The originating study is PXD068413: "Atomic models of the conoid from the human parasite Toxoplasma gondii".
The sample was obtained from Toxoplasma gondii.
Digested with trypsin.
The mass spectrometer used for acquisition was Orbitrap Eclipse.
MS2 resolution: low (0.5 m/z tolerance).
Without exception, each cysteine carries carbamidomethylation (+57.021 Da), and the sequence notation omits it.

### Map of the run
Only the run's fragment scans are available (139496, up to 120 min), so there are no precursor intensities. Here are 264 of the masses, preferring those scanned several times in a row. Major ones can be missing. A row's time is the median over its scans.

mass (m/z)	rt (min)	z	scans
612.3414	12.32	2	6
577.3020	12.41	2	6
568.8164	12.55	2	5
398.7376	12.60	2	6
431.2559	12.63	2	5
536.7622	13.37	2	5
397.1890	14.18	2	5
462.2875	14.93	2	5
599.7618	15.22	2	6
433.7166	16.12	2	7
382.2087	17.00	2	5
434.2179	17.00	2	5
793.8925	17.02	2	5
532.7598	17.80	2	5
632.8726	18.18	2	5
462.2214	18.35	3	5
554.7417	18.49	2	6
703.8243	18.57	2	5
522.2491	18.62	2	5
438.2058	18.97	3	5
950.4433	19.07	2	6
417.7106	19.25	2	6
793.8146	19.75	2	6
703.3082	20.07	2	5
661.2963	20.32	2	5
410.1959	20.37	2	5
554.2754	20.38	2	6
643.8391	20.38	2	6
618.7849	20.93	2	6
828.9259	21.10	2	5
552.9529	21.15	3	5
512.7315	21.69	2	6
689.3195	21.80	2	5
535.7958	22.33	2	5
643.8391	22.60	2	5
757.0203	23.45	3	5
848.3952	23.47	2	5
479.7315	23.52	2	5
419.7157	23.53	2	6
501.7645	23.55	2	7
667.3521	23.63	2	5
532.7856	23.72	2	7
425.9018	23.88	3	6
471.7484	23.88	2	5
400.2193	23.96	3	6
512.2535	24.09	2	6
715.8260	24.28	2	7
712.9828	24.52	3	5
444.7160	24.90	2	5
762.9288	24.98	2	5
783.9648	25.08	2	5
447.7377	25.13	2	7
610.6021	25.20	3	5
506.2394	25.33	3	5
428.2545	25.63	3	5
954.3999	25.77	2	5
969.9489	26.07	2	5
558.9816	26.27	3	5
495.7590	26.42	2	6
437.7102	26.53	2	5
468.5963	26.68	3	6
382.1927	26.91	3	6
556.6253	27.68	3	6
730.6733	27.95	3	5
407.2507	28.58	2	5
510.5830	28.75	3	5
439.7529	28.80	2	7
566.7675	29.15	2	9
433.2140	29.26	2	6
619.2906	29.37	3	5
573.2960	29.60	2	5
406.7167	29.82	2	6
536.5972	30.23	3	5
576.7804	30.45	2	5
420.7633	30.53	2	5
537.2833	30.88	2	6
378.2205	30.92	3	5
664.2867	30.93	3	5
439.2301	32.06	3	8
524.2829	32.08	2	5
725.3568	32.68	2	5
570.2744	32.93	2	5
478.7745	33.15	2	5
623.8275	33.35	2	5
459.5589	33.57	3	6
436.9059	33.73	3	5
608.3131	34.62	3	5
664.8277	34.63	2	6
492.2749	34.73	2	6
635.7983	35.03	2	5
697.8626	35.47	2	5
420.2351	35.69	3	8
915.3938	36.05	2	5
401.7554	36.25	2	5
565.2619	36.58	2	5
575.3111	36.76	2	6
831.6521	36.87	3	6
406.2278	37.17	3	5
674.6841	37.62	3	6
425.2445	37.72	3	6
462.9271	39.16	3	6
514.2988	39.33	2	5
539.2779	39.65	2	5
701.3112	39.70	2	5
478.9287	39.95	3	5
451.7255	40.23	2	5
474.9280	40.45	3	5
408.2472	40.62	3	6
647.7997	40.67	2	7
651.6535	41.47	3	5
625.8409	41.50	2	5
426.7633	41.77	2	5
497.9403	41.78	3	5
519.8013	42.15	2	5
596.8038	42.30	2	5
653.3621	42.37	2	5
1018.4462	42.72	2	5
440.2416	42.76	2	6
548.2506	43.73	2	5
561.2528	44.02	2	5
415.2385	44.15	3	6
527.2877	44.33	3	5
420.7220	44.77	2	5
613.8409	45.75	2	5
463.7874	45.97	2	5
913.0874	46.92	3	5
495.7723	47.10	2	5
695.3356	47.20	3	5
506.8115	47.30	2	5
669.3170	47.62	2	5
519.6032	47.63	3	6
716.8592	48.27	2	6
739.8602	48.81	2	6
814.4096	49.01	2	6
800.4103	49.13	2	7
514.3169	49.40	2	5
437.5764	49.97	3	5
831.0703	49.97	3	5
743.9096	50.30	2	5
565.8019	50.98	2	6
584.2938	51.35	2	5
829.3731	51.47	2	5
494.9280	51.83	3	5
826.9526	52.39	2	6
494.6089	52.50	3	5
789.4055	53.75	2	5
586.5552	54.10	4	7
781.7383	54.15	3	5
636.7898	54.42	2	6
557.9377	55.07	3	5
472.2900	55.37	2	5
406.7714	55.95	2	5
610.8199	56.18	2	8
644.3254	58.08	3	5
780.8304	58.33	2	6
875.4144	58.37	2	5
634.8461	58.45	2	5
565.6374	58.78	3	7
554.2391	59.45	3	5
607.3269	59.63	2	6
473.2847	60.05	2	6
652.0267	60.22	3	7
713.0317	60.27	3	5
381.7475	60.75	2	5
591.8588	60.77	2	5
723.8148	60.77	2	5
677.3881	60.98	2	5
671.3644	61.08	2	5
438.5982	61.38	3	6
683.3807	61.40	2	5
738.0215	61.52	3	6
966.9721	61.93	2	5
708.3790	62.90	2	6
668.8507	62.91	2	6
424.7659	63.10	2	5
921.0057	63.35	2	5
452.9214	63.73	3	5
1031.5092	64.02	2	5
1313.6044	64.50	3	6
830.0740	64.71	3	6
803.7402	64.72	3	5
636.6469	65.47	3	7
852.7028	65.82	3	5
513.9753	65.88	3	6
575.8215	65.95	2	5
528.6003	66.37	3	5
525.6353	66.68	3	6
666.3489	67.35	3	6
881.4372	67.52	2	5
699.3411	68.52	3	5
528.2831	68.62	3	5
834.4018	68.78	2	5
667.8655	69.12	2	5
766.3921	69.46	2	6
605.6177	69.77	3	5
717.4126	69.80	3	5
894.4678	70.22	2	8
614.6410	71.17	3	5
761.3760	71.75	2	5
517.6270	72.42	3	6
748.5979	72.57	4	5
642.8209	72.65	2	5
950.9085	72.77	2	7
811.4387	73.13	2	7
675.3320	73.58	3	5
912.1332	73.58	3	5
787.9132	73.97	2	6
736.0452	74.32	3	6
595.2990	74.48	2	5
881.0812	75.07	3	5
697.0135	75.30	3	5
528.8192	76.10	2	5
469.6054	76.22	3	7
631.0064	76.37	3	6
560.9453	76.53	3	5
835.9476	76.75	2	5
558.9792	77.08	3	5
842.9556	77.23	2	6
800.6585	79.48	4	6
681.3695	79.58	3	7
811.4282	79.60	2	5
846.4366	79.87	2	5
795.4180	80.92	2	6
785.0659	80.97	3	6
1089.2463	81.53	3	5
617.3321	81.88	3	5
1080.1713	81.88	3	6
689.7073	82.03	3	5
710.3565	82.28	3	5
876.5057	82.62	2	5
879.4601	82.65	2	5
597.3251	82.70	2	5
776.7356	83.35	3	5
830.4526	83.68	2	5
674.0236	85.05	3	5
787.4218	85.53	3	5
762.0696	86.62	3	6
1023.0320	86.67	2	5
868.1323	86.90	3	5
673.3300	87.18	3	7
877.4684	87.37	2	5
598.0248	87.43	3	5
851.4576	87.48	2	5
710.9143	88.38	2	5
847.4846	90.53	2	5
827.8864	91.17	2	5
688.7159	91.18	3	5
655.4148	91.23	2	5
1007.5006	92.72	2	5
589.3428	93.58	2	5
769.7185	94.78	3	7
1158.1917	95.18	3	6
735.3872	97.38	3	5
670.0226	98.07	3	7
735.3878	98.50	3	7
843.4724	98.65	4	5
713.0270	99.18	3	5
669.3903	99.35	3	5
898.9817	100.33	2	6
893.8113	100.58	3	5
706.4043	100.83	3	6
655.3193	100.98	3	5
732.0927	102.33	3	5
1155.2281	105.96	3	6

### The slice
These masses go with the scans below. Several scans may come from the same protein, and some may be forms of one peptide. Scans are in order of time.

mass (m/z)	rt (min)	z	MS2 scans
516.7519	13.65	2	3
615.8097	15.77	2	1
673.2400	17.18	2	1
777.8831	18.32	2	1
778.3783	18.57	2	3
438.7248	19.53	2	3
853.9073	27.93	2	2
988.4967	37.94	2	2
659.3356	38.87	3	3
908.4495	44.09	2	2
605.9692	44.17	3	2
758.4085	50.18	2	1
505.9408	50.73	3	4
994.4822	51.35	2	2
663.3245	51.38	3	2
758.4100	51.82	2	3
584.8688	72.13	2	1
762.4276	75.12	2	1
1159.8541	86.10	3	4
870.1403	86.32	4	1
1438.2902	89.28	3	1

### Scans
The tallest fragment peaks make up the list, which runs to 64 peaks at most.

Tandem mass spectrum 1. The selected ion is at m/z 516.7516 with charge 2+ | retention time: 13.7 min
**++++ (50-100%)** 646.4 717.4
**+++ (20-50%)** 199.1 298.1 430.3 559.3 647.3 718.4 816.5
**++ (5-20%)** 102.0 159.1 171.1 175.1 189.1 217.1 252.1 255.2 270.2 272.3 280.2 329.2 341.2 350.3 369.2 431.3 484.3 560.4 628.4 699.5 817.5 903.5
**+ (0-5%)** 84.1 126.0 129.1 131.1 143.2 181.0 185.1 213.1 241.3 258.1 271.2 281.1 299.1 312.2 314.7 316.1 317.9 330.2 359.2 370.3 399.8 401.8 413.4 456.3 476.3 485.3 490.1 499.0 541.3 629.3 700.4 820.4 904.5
Top candidate: ESVASETGPR (prob. 99%)
Ion assignments: 102.0 = a1, 175.1 = y1, 189.1 = a2, 199.1 = b2-H2O, 217.1 = b2, 255.2 = y2-NH3, 272.3 = y2, 280.2 = y5 2+, 298.1 = b3-H2O, 312.2 = y3-NH3, 316.1 = b3, 329.2 = y3, 369.2 = b4-H2O, 430.3 = y4, 431.3 = y4 13C, 456.3 = b5-H2O, 541.3 = y5-H2O, 559.3 = y5, 560.4 = y5 13C, 628.4 = y6-H2O, 646.4 = y6, 647.3 = y6 13C, 699.5 = y7-H2O, 717.4 = y7, 718.4 = y7 13C, 816.5 = y8, 817.5 = y8 13C, 903.5 = y9, 904.5 = y9 13C

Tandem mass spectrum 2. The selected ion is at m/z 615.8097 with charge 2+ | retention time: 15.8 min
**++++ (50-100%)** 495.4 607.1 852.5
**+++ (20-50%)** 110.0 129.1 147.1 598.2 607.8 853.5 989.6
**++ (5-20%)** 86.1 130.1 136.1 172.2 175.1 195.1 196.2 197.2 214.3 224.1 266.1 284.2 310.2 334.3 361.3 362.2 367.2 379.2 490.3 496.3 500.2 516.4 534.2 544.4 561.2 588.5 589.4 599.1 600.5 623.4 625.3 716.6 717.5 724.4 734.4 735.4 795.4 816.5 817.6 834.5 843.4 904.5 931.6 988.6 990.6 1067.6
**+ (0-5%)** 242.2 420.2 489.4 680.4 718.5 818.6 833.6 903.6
Top candidate: QLHGAVEEGYK (prob. 99%)
Ion assignments: 86.1 = imm. L/I, 110.0 = imm. H, 129.1 = y1-H2O, 136.1 = imm. Y, 147.1 = y1, 214.3 = a2, 224.1 = b2-H2O, 242.2 = b2, 310.2 = y2, 361.3 = b3-H2O, 362.2 = b3-NH3, 367.2 = y3, 379.2 = b3, 489.4 = b5-H2O, 490.3 = b5-NH3, 495.4 = y9 2+, 589.4 = b6-NH3, 607.1 = precursor-H2O 2+, 625.3 = y5, 724.4 = y6, 795.4 = y7, 834.5 = y8-H2O, 852.5 = y8, 853.5 = y8 13C, 903.6 = b9-H2O, 904.5 = b9-NH3, 989.6 = y9, 990.6 = y9 13C, 1067.6 = b10-NH3

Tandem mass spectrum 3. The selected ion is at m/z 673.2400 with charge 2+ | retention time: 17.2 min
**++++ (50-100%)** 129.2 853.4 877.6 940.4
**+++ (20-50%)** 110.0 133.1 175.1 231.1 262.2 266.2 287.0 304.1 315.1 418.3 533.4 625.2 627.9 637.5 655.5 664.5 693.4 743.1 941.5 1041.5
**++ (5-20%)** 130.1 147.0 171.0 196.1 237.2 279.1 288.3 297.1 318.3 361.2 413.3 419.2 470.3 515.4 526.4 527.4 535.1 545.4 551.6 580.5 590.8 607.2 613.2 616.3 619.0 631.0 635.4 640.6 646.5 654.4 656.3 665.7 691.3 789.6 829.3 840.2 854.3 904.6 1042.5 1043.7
Top candidate: GSCTSCCDGWR (prob. 99%)
Ion assignments: 175.1 = y1, 361.2 = y2, 418.3 = y3, 533.4 = y4, 664.5 = precursor-H2O 2+, 693.4 = y5, 853.4 = y6, 854.3 = y6 13C, 940.4 = y7, 941.5 = y7 13C, 1041.5 = y8, 1042.5 = y8 13C

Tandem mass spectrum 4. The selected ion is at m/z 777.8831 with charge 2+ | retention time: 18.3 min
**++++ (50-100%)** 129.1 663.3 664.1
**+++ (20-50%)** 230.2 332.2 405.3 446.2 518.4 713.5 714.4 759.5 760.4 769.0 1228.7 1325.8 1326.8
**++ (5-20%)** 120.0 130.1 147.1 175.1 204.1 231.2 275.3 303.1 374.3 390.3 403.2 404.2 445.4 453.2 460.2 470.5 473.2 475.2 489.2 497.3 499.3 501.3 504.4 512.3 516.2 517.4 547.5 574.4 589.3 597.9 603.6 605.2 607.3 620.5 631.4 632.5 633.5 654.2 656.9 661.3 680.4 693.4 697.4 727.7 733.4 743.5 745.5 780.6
Top candidate: TKPSSSNCFTLQGK (prob. 99%)
Ion assignments: 120.0 = imm. F, 129.1 = y1-H2O, 147.1 = y1, 204.1 = y2, 230.2 = b2, 332.2 = y3, 445.4 = y4, 473.2 = a5, 501.3 = b5, 663.3 = y12 2+, 693.4 = y6, 769.0 = precursor-H2O 2+, 1228.7 = y11, 1325.8 = y12, 1326.8 = y12 13C

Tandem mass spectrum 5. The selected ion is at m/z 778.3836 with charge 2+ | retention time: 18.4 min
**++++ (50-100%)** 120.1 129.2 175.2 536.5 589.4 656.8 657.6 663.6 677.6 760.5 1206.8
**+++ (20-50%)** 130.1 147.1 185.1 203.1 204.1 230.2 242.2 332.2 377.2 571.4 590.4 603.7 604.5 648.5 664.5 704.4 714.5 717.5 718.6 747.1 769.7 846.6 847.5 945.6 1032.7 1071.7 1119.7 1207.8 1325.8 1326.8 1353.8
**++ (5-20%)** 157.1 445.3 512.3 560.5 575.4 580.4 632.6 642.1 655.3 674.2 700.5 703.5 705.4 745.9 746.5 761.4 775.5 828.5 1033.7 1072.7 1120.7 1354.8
Top candidate: TTFSSSVEKPDTEK (prob. 90%)
Ion assignments: 120.1 = imm. F, 129.2 = y1-H2O, 147.1 = y1, 175.2 = a2, 185.1 = b2-H2O, 203.1 = b2, 332.2 = b3-H2O, 377.2 = y3, 560.5 = y10 2+, 571.4 = y5-H2O, 589.4 = y5, 590.4 = y5 13C, 677.6 = y12 2+, 700.5 = y6-NH3, 717.5 = y6, 769.7 = precursor-H2O 2+, 828.5 = y7-H2O, 846.6 = y7, 847.5 = y7 13C, 945.6 = y8, 1032.7 = y9, 1033.7 = y9 13C, 1119.7 = y10, 1120.7 = y10 13C, 1206.8 = y11, 1207.8 = y11 13C, 1353.8 = y12, 1354.8 = y12 13C

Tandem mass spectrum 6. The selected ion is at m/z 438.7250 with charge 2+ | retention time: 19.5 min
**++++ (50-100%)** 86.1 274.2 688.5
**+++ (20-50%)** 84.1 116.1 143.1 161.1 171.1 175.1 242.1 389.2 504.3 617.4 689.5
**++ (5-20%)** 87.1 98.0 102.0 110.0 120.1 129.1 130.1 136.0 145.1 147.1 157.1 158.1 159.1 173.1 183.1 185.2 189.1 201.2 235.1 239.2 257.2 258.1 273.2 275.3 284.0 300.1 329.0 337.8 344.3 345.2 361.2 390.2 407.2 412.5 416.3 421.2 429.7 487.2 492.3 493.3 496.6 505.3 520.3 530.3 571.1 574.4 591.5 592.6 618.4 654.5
Top candidate: STALDDVR (prob. 99%)
Ion assignments: 86.1 = imm. L/I, 157.1 = y1-H2O, 161.1 = a2, 171.1 = b2-H2O, 175.1 = y1, 189.1 = b2, 242.1 = b3-H2O, 257.2 = y2-NH3, 274.2 = y2, 389.2 = y3, 390.2 = y3 13C, 429.7 = precursor-H2O 2+, 487.2 = y4-NH3, 504.3 = y4, 617.4 = y5, 618.4 = y5 13C, 688.5 = y6, 689.5 = y6 13C

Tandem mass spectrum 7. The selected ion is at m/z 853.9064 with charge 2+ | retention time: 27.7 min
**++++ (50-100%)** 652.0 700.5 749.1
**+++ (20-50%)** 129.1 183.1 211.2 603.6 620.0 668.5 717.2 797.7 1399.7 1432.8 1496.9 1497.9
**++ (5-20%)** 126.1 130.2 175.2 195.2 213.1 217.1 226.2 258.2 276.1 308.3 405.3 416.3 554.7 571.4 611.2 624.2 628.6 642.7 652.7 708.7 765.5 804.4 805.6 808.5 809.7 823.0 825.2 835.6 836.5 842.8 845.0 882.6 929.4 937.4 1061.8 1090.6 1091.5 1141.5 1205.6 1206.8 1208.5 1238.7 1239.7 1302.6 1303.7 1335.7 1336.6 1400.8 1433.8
Top candidate: LPPPPPPEM[Oxidation]SESEGAR (prob. 99%)
Ion assignments: 175.2 = y1, 183.1 = a2, 211.2 = b2, 308.3 = b3, 405.3 = b4, 554.7 = y10 2+, 571.4 = a6, 603.6 = y11 2+, 652.0 = y12 2+, 668.5 = a7, 700.5 = y13 2+, 749.1 = y14 2+, 797.7 = y15 2+, 808.5 = b8-NH3, 845.0 = precursor-H2O 2+, 1090.6 = y10-H2O, 1205.6 = y11, 1206.8 = y11 13C, 1302.6 = y12, 1399.7 = y13, 1400.8 = y13 13C, 1496.9 = y14, 1497.9 = y14 13C

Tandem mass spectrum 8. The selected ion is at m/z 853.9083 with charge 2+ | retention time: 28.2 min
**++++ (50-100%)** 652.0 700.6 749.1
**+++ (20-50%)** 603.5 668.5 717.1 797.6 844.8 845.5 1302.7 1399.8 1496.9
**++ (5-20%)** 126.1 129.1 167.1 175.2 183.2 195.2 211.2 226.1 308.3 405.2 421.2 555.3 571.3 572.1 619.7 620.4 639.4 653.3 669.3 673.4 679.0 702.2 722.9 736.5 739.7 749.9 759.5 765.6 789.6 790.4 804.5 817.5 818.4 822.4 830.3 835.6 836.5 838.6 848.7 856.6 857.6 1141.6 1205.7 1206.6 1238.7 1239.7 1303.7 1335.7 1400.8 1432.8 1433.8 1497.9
The same precursor as scan 7. The peaks in common include that scan's y11 2+, y12, y12 2+, y13, y13 2+, y14, y14 2+ and y15 2+.
Top candidate: LPPPPPPEM[Oxidation]SESEGAR (prob. 90%)
Ion assignments: 175.2 = y1, 183.2 = a2, 211.2 = b2, 308.3 = b3, 405.2 = b4, 603.5 = y11 2+, 652.0 = y12 2+, 668.5 = a7, 700.6 = y13 2+, 749.1 = y14 2+, 797.6 = y15 2+, 844.8 = precursor-H2O 2+, 1205.7 = y11, 1206.6 = y11 13C, 1302.7 = y12, 1303.7 = y12 13C, 1399.8 = y13, 1400.8 = y13 13C, 1496.9 = y14, 1497.9 = y14 13C

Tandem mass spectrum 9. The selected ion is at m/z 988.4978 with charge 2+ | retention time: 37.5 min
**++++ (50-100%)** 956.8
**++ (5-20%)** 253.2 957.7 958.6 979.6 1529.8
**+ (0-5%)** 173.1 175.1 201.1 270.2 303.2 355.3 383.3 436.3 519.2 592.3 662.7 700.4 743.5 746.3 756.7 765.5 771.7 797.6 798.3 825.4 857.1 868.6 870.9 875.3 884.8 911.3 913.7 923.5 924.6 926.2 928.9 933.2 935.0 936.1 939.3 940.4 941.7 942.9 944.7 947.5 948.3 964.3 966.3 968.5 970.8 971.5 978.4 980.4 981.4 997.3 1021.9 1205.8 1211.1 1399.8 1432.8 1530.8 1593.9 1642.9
Compared with scan 8, the neutral mass is about 269.18 Da heavier. Recurring here: scan 8's y1, y13 2+ and y15 2+.
Top candidate: IRLPPPPPPEM[Oxidation]SESEGAR (prob. 90%)
Ion assignments: 175.1 = y1, 253.2 = b2-NH3, 270.2 = b2, 355.3 = a3, 383.3 = b3, 519.2 = y5, 700.4 = y13 2+, 743.5 = a7, 797.6 = y15 2+, 947.5 = b9-H2O, 979.6 = precursor-H2O 2+, 1593.9 = y15

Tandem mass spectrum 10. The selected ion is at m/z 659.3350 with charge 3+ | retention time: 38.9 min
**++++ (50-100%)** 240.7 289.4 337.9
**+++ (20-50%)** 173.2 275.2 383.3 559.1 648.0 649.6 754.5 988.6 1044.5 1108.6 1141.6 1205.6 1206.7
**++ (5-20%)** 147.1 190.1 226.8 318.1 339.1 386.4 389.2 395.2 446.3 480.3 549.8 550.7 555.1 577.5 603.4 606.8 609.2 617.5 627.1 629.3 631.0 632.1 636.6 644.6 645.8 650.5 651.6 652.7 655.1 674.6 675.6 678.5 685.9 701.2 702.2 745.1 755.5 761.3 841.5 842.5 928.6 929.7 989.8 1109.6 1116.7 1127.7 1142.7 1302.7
Relative to scan 8, this peptide measures about 269.18 Da heavier. Recurring here: that scan's y11, y11 2+ and y12. Shifted by that mass: scan 8's b2 to 480.3 (b4 here), b3 to 577.5 (b5 here), b4 to 674.6 (b6 here).
Top candidate: IRLPPPPPPEM[Oxidation]SESEGAR (prob. 90%)
Ion assignments: 240.7 = b4 2+, 289.4 = b5 2+, 337.9 = b6 2+, 383.3 = b3, 386.4 = b7 2+, 480.3 = b4, 555.1 = y10 2+, 577.5 = b5, 603.4 = y11 2+, 674.6 = b6, 754.5 = b7-NH3, 1108.6 = y10, 1109.6 = y10 13C, 1205.6 = y11, 1206.7 = y11 13C, 1302.7 = y12

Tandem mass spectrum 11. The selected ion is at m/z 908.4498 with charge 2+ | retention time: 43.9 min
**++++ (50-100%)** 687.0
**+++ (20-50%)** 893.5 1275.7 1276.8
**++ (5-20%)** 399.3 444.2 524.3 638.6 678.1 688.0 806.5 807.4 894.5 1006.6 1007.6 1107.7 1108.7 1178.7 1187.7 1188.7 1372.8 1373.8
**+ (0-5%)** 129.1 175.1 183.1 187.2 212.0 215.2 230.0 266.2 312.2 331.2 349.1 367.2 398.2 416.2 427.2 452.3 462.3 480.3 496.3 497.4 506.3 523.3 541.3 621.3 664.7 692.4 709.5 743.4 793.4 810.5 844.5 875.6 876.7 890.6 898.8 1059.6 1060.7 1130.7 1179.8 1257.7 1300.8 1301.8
Top candidate: LTDNPPATISPSCTSVR (prob. 99%)
Ion assignments: 175.1 = y1, 187.2 = a2, 215.2 = b2, 312.2 = b3-H2O, 416.2 = a4, 427.2 = b4-NH3, 444.2 = b4, 462.3 = y4, 523.3 = b5-H2O, 524.3 = b5-NH3, 541.3 = b5, 621.3 = b6-NH3, 678.1 = y13-H2O 2+, 687.0 = y13 2+, 793.4 = b8-NH3, 806.5 = y7, 807.4 = y7 13C, 810.5 = b8, 875.6 = y8-H2O, 893.5 = y8, 894.5 = y8 13C, 1006.6 = y9, 1007.6 = y9 13C, 1107.7 = y10 or b11, 1178.7 = y11, 1179.8 = y11 13C, 1257.7 = y12-H2O, 1275.7 = y12, 1276.8 = y12 13C, 1372.8 = y13, 1373.8 = y13 13C

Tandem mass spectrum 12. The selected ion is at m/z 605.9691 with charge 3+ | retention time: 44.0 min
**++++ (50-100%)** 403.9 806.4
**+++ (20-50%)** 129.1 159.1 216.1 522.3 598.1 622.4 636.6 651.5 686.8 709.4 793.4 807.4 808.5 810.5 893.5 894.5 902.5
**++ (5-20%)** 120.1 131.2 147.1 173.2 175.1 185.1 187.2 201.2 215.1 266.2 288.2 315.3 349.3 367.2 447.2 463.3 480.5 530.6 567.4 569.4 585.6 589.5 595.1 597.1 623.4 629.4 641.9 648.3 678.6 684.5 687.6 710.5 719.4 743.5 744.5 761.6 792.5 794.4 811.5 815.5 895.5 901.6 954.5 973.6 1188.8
Same neutral mass as scan 11, in a different charge state and at about the same time. The peaks in common include that scan's b8, y1, y7, y8 and y13 2+.
Top candidate: LTDNPPATISPSCTSVR (prob. 99%)
Ion assignments: 175.1 = y1, 187.2 = a2, 403.9 = y7 2+, 447.2 = y8 2+, 598.1 = b12 2+, 622.4 = y5, 686.8 = y13 2+, 709.4 = y6 or b7, 792.5 = b8-H2O or y15-H2O 2+, 806.4 = y7, 807.4 = y7 13C, 810.5 = b8, 811.5 = b8 13C, 893.5 = y8

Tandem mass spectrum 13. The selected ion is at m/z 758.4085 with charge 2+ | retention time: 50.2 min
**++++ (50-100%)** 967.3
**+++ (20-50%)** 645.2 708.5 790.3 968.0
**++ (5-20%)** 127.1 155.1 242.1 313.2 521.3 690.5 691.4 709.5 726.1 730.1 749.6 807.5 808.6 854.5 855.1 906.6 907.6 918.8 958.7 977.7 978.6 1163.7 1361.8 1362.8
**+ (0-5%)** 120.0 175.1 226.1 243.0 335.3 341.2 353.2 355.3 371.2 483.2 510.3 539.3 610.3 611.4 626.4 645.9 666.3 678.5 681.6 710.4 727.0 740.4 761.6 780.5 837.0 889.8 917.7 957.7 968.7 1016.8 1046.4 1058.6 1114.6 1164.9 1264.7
Top candidate: GPPTWAVVPTPTHR (prob. 99%)
Ion assignments: 127.1 = a2, 155.1 = b2, 175.1 = y1, 335.3 = b4-H2O, 353.2 = b4, 510.3 = y4, 521.3 = b5-H2O, 539.3 = b5, 610.3 = b6, 611.4 = y5, 690.5 = y6-H2O, 708.5 = y6, 730.1 = y13 2+, 749.6 = precursor-H2O 2+, 807.5 = y7, 808.6 = b8, 906.6 = y8, 907.6 = y8 13C, 977.7 = y9, 978.6 = y9 13C, 1163.7 = y10, 1164.9 = y10 13C, 1264.7 = y11, 1361.8 = y12, 1362.8 = y12 13C

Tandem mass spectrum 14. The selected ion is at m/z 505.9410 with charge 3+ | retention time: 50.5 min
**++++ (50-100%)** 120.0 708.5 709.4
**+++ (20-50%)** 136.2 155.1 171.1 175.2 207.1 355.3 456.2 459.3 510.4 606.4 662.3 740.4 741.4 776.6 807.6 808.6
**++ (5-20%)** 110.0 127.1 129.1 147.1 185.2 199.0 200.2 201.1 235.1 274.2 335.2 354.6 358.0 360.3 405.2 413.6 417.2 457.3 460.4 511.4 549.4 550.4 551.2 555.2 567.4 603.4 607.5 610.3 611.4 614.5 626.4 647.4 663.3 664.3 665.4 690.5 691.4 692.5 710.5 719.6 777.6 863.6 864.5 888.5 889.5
The same neutral mass as scan 13, in a different charge state and at about the same time. Shared peaks include scan 13's b2, b6, b8, y1, y4, y5, y6 and y7.
Top candidate: GPPTWAVVPTPTHR (prob. 99%)
Ion assignments: 110.0 = imm. H, 155.1 = b2, 175.2 = y1, 207.1 = y3 2+, 335.2 = b4-H2O, 510.4 = y4, 511.4 = y4 13C, 610.3 = b6, 611.4 = y5, 690.5 = y6-H2O, 691.4 = y6-NH3 or b7-H2O, 708.5 = y6, 807.6 = y7, 808.6 = b8

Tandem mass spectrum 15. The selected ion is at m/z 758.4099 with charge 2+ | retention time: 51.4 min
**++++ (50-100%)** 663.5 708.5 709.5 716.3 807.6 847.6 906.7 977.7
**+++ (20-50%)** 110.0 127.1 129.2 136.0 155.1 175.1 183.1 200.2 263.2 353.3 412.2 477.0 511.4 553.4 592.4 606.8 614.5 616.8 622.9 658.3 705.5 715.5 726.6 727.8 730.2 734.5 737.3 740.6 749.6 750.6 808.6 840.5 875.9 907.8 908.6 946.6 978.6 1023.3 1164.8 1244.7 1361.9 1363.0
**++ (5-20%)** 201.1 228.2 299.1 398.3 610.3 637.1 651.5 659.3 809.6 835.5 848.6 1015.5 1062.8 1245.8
Same precursor as scan 13. Shared peaks include that scan's b6, y1, y6, y7, y8, y9, y12 and y13 2+.
Top candidate: GPPTWAVVPTPTHR (prob. 95%)
Ion assignments: 110.0 = imm. H, 127.1 = a2, 155.1 = b2, 175.1 = y1, 353.3 = b4, 511.4 = a5, 592.4 = b6-H2O, 610.3 = b6, 708.5 = y6, 730.2 = y13 2+, 749.6 = precursor-H2O 2+, 807.6 = y7, 906.7 = y8, 907.8 = y8 13C, 977.7 = y9, 978.6 = y9 13C, 1361.9 = y12, 1363.0 = y12 13C

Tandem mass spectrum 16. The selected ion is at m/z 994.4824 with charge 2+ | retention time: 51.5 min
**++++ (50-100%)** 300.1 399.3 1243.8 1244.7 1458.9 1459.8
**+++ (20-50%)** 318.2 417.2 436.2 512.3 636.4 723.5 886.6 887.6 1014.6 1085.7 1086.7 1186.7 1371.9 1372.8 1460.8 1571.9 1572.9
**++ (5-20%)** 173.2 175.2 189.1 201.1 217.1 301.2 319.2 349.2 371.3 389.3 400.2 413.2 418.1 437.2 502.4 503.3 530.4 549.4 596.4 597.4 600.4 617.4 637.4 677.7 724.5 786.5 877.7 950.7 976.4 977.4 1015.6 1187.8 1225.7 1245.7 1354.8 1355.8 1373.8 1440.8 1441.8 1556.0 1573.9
Top candidate: SETVLSQGTAQYSSLSSSR (prob. 99%)
Ion assignments: 175.2 = y1, 189.1 = a2, 217.1 = b2, 318.2 = b3, 349.2 = y3, 389.3 = a4, 399.3 = b4-H2O, 400.2 = b4-H2O 13C, 417.2 = b4, 418.1 = b4 13C, 436.2 = y4, 437.2 = y4 13C, 502.4 = a5, 512.3 = b5-H2O, 530.4 = b5, 549.4 = y5, 600.4 = b6-NH3, 617.4 = b6, 636.4 = y6, 637.4 = y6 13C, 723.5 = y7, 724.5 = y7 13C, 786.5 = y15 2+, 877.7 = y17-H2O 2+, 886.6 = y8, 887.6 = y8 13C, 1014.6 = y9, 1015.6 = y9 13C, 1085.7 = y10, 1086.7 = y10 13C, 1186.7 = y11, 1187.8 = y11 13C, 1225.7 = y12-H2O, 1243.8 = y12, 1244.7 = y12 13C, 1354.8 = y13-NH3, 1355.8 = y13-NH3 13C, 1371.9 = y13, 1372.8 = y13 13C, 1440.8 = y14-H2O, 1458.9 = y14, 1459.8 = y14 13C, 1571.9 = y15, 1572.9 = y15 13C

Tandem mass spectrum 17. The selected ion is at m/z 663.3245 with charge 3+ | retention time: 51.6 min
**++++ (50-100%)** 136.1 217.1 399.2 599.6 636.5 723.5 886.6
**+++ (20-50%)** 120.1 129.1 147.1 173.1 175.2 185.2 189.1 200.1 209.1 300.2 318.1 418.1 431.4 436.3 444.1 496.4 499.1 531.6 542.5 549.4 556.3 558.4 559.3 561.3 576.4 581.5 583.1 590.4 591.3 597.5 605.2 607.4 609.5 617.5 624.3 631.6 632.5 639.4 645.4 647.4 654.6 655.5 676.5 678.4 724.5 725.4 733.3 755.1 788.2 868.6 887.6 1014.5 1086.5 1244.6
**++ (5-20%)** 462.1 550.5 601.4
Same neutral mass as scan 16, at another charge and at about the same time. The peaks in common include that scan's b6, y1, y4, y5, y6, y7, y8 and y9.
Top candidate: SETVLSQGTAQYSSLSSSR (prob. 99%)
Ion assignments: 136.1 = imm. Y, 175.2 = y1, 189.1 = a2, 217.1 = b2, 318.1 = b3, 436.3 = y4, 549.4 = y5, 617.5 = b6, 636.5 = y6, 723.5 = y7, 724.5 = y7 13C, 868.6 = y8-H2O, 886.6 = y8, 887.6 = y8 13C, 1014.5 = y9

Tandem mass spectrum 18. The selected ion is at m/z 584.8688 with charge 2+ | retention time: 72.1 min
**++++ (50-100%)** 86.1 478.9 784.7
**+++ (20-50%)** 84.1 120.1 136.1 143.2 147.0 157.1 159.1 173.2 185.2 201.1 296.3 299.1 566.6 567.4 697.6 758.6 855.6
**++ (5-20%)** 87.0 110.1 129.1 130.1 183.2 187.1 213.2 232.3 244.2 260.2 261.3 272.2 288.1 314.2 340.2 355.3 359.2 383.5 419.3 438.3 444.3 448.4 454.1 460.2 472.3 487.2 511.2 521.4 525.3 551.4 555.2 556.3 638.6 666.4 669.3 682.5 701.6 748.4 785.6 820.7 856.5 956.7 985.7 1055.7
Top candidate: LSLASPNLIIK (prob. 99%)
Ion assignments: 129.1 = y1-H2O, 147.0 = y1, 173.2 = a2, 183.2 = b2-H2O, 201.1 = b2, 260.2 = y2, 296.3 = b3-H2O, 314.2 = b3, 355.3 = y3-H2O, 472.3 = b5, 551.4 = b6-H2O, 666.4 = b7-NH3, 697.6 = y6, 784.7 = y7, 785.6 = y7 13C, 855.6 = y8, 856.5 = y8 13C, 1055.7 = y10

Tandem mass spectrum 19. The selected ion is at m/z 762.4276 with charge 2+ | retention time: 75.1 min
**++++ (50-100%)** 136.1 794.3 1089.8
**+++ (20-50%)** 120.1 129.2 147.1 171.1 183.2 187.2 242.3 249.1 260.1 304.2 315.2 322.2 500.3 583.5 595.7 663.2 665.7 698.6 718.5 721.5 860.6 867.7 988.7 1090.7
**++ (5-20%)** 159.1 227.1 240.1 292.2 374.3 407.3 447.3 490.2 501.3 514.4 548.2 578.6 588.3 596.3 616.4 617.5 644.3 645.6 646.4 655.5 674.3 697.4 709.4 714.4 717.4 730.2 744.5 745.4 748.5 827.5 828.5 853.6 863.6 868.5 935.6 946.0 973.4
Top candidate: ASYITQYNPILLK (prob. 99%)
Ion assignments: 129.2 = y1-H2O, 136.1 = imm. Y, 147.1 = y1, 159.1 = b2, 242.3 = y2-H2O, 260.1 = y2, 304.2 = b3-H2O, 322.2 = b3, 407.3 = a4, 583.5 = y5, 697.4 = y6, 827.5 = b7, 860.6 = y7, 988.7 = y8, 1089.8 = y9, 1090.7 = y9 13C

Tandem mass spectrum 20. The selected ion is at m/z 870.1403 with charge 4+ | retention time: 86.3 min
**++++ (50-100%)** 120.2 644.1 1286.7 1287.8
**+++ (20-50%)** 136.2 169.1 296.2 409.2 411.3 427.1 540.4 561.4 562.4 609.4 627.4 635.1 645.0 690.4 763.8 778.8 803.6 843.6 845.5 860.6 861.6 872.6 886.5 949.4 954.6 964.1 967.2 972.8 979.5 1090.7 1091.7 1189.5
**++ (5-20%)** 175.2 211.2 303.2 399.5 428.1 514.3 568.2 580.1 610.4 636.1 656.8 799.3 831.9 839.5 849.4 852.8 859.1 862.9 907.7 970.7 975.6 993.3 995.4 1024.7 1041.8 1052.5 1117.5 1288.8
Top candidate: ESPLLSPPSAQEGDTAYEDGFPVDDGLEEEQR (prob. 90%)
Ion assignments: 120.2 = imm. F, 136.2 = imm. Y, 175.2 = y1, 296.2 = b3-H2O, 303.2 = y2, 409.2 = b4-H2O, 427.1 = b4, 540.4 = b5, 561.4 = y4, 609.4 = b6-H2O, 610.4 = b6-H2O 13C, 627.4 = b6, 644.1 = y11 2+, 690.4 = y5, 843.6 = y7-NH3, 860.6 = y7, 872.6 = b17 2+, 949.4 = y16 2+, 975.6 = y8, 979.5 = b10, 1090.7 = y9, 1091.7 = y9 13C, 1189.5 = y10, 1286.7 = y11

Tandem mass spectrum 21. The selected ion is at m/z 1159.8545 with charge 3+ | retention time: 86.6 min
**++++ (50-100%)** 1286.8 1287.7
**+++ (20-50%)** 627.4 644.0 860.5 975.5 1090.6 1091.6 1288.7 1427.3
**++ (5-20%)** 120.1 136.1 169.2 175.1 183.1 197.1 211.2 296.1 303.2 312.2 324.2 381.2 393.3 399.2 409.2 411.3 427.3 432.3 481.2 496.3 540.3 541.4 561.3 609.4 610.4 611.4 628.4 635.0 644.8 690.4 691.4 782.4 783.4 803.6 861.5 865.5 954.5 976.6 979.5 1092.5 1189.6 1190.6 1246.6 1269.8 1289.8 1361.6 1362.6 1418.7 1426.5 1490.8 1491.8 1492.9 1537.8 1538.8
Same neutral mass as scan 20, in a different charge state and at about the same time. Recurring here: that scan's y4, y5, y7, y8, y9, y10, y11 and y11 2+.
Top candidate: ESPLLSPPSAQEGDTAYEDGFPVDDGLEEEQR (prob. 99%)
Ion assignments: 120.1 = imm. F, 136.1 = imm. Y, 175.1 = y1, 296.1 = b3-H2O, 303.2 = y2, 399.2 = a4, 409.2 = b4-H2O, 411.3 = b8 2+, 427.3 = b4, 432.3 = y3, 540.3 = b5, 561.3 = y4, 609.4 = b6-H2O, 627.4 = b6, 628.4 = b6 13C, 644.0 = y11 2+, 690.4 = y5, 691.4 = y5 13C, 860.5 = y7, 861.5 = y7 13C, 975.5 = y8, 976.6 = y8 13C, 979.5 = b10, 1090.6 = y9, 1091.6 = y9 13C, 1189.6 = y10, 1190.6 = y10 13C, 1286.8 = y11, 1287.7 = y11 13C, 1426.5 = y26 2+, 1490.8 = y13, 1491.8 = b15-H2O, 1492.9 = b15-H2O 13C

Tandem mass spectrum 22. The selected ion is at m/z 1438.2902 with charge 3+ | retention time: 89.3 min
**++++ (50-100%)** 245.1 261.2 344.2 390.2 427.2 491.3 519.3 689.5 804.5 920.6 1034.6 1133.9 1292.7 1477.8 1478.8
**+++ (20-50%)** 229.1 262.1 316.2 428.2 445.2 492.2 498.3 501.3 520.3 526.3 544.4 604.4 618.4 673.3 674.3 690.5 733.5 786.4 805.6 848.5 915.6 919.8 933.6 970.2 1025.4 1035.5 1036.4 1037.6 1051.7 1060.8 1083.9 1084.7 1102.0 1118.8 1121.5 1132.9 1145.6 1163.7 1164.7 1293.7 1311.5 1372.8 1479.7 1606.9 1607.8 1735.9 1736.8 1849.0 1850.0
Top candidate: EAPM[Oxidation]VM[Oxidation]IEDSADEEDKTDVEVVIEEGQEETEDAVEEGGK (prob. 90%)
Ion assignments: 261.2 = y3, 390.2 = y4, 445.2 = b4, 519.3 = y5, 520.3 = y5 13C, 544.4 = b5, 618.4 = y6, 689.5 = y7, 690.5 = y7 13C, 804.5 = y8 or b7, 915.6 = b8-H2O or y9-H2O, 933.6 = y9 or b8, 1034.6 = y10, 1035.5 = y10 13C, 1060.8 = b19-H2O 2+, 1133.9 = b20 2+, 1145.6 = y11-H2O, 1163.7 = y11, 1292.7 = y12, 1293.7 = y12 13C, 1477.8 = y14, 1478.8 = y14 13C, 1606.9 = y15, 1607.8 = y15 13C, 1735.9 = y16, 1849.0 = y17, 1850.0 = y17 13C

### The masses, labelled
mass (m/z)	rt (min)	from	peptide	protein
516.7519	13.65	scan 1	ESVASETGPR	Uncharacterized protein (A0A7J6K0H0)
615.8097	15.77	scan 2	QLHGAVEEGYK	Uncharacterized protein (A0A7J6K0H0)
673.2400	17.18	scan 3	GSCTSCCDGWR	Uncharacterized protein (A0A7J6K0H0)
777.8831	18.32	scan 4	TKPSSSNCFTLQGK	DNA-directed RNA polymerase subunit (S8FYX7)
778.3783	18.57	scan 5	TTFSSSVEKPDTEK	Alpha-galactosidase (A0A7J6KDS8)
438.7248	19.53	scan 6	STALDDVR	Transmembrane protein (A0A125YRJ5)
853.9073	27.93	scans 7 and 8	LPPPPPPEM[Oxidation]SESEGAR	Uncharacterized protein (A0A7J6K0H0)
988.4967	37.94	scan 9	IRLPPPPPPEM[Oxidation]SESEGAR	Uncharacterized protein (A0A7J6K0H0)
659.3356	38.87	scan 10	IRLPPPPPPEM[Oxidation]SESEGAR	Uncharacterized protein (A0A7J6K0H0)
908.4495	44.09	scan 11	LTDNPPATISPSCTSVR	Uncharacterized protein (A0A7J6K0H0)
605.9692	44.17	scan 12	LTDNPPATISPSCTSVR	Uncharacterized protein (A0A7J6K0H0)
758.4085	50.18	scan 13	GPPTWAVVPTPTHR	Uncharacterized protein (A0A7J6K0H0)
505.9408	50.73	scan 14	GPPTWAVVPTPTHR	Uncharacterized protein (A0A7J6K0H0)
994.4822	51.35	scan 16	SETVLSQGTAQYSSLSSSR	Uncharacterized protein (A0A7J6K0H0)
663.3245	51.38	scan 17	SETVLSQGTAQYSSLSSSR	Uncharacterized protein (A0A7J6K0H0)
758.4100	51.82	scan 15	GPPTWAVVPTPTHR	Uncharacterized protein (A0A7J6K0H0)
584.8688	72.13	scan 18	LSLASPNLIIK	DNA-directed RNA polymerase subunit (S8FYX7)
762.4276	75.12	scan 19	ASYITQYNPILLK	DNA-directed RNA polymerase subunit (S8FYX7)
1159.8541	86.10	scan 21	ESPLLSPPSAQEGDTAYEDGFPVDDGLEEEQR	Uncharacterized protein (A0A7J6K0H0)
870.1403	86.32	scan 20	ESPLLSPPSAQEGDTAYEDGFPVDDGLEEEQR	Uncharacterized protein (A0A7J6K0H0)
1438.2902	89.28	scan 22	EAPM[Oxidation]VM[Oxidation]IEDSADEEDKTDVEVVIEEGQEETEDAVEEGGK	Uncharacterized protein (A0A7J6K0H0)

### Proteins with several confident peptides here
- Scans 1, 2, 3, 7, 8, 9, 10, 11, 12, 13, 14, 15, 16, 17, 20, 21 and 22: 10 peptides of Uncharacterized protein (TGRH88_045330, A0A7J6K0H0). These scans cover residues 1419-1468, 1514-1541, 1549-1567, 1589-1598, 1602-1633, 1741-1758 and 1771-1784 of its 1816 residues.
- Scans 4, 18 and 19: 3 peptides of DNA-directed RNA polymerase subunit (TGME49_300680, S8FYX7). These scans cover residues 15-25, 302-315 and 378-390 of its 565 residues.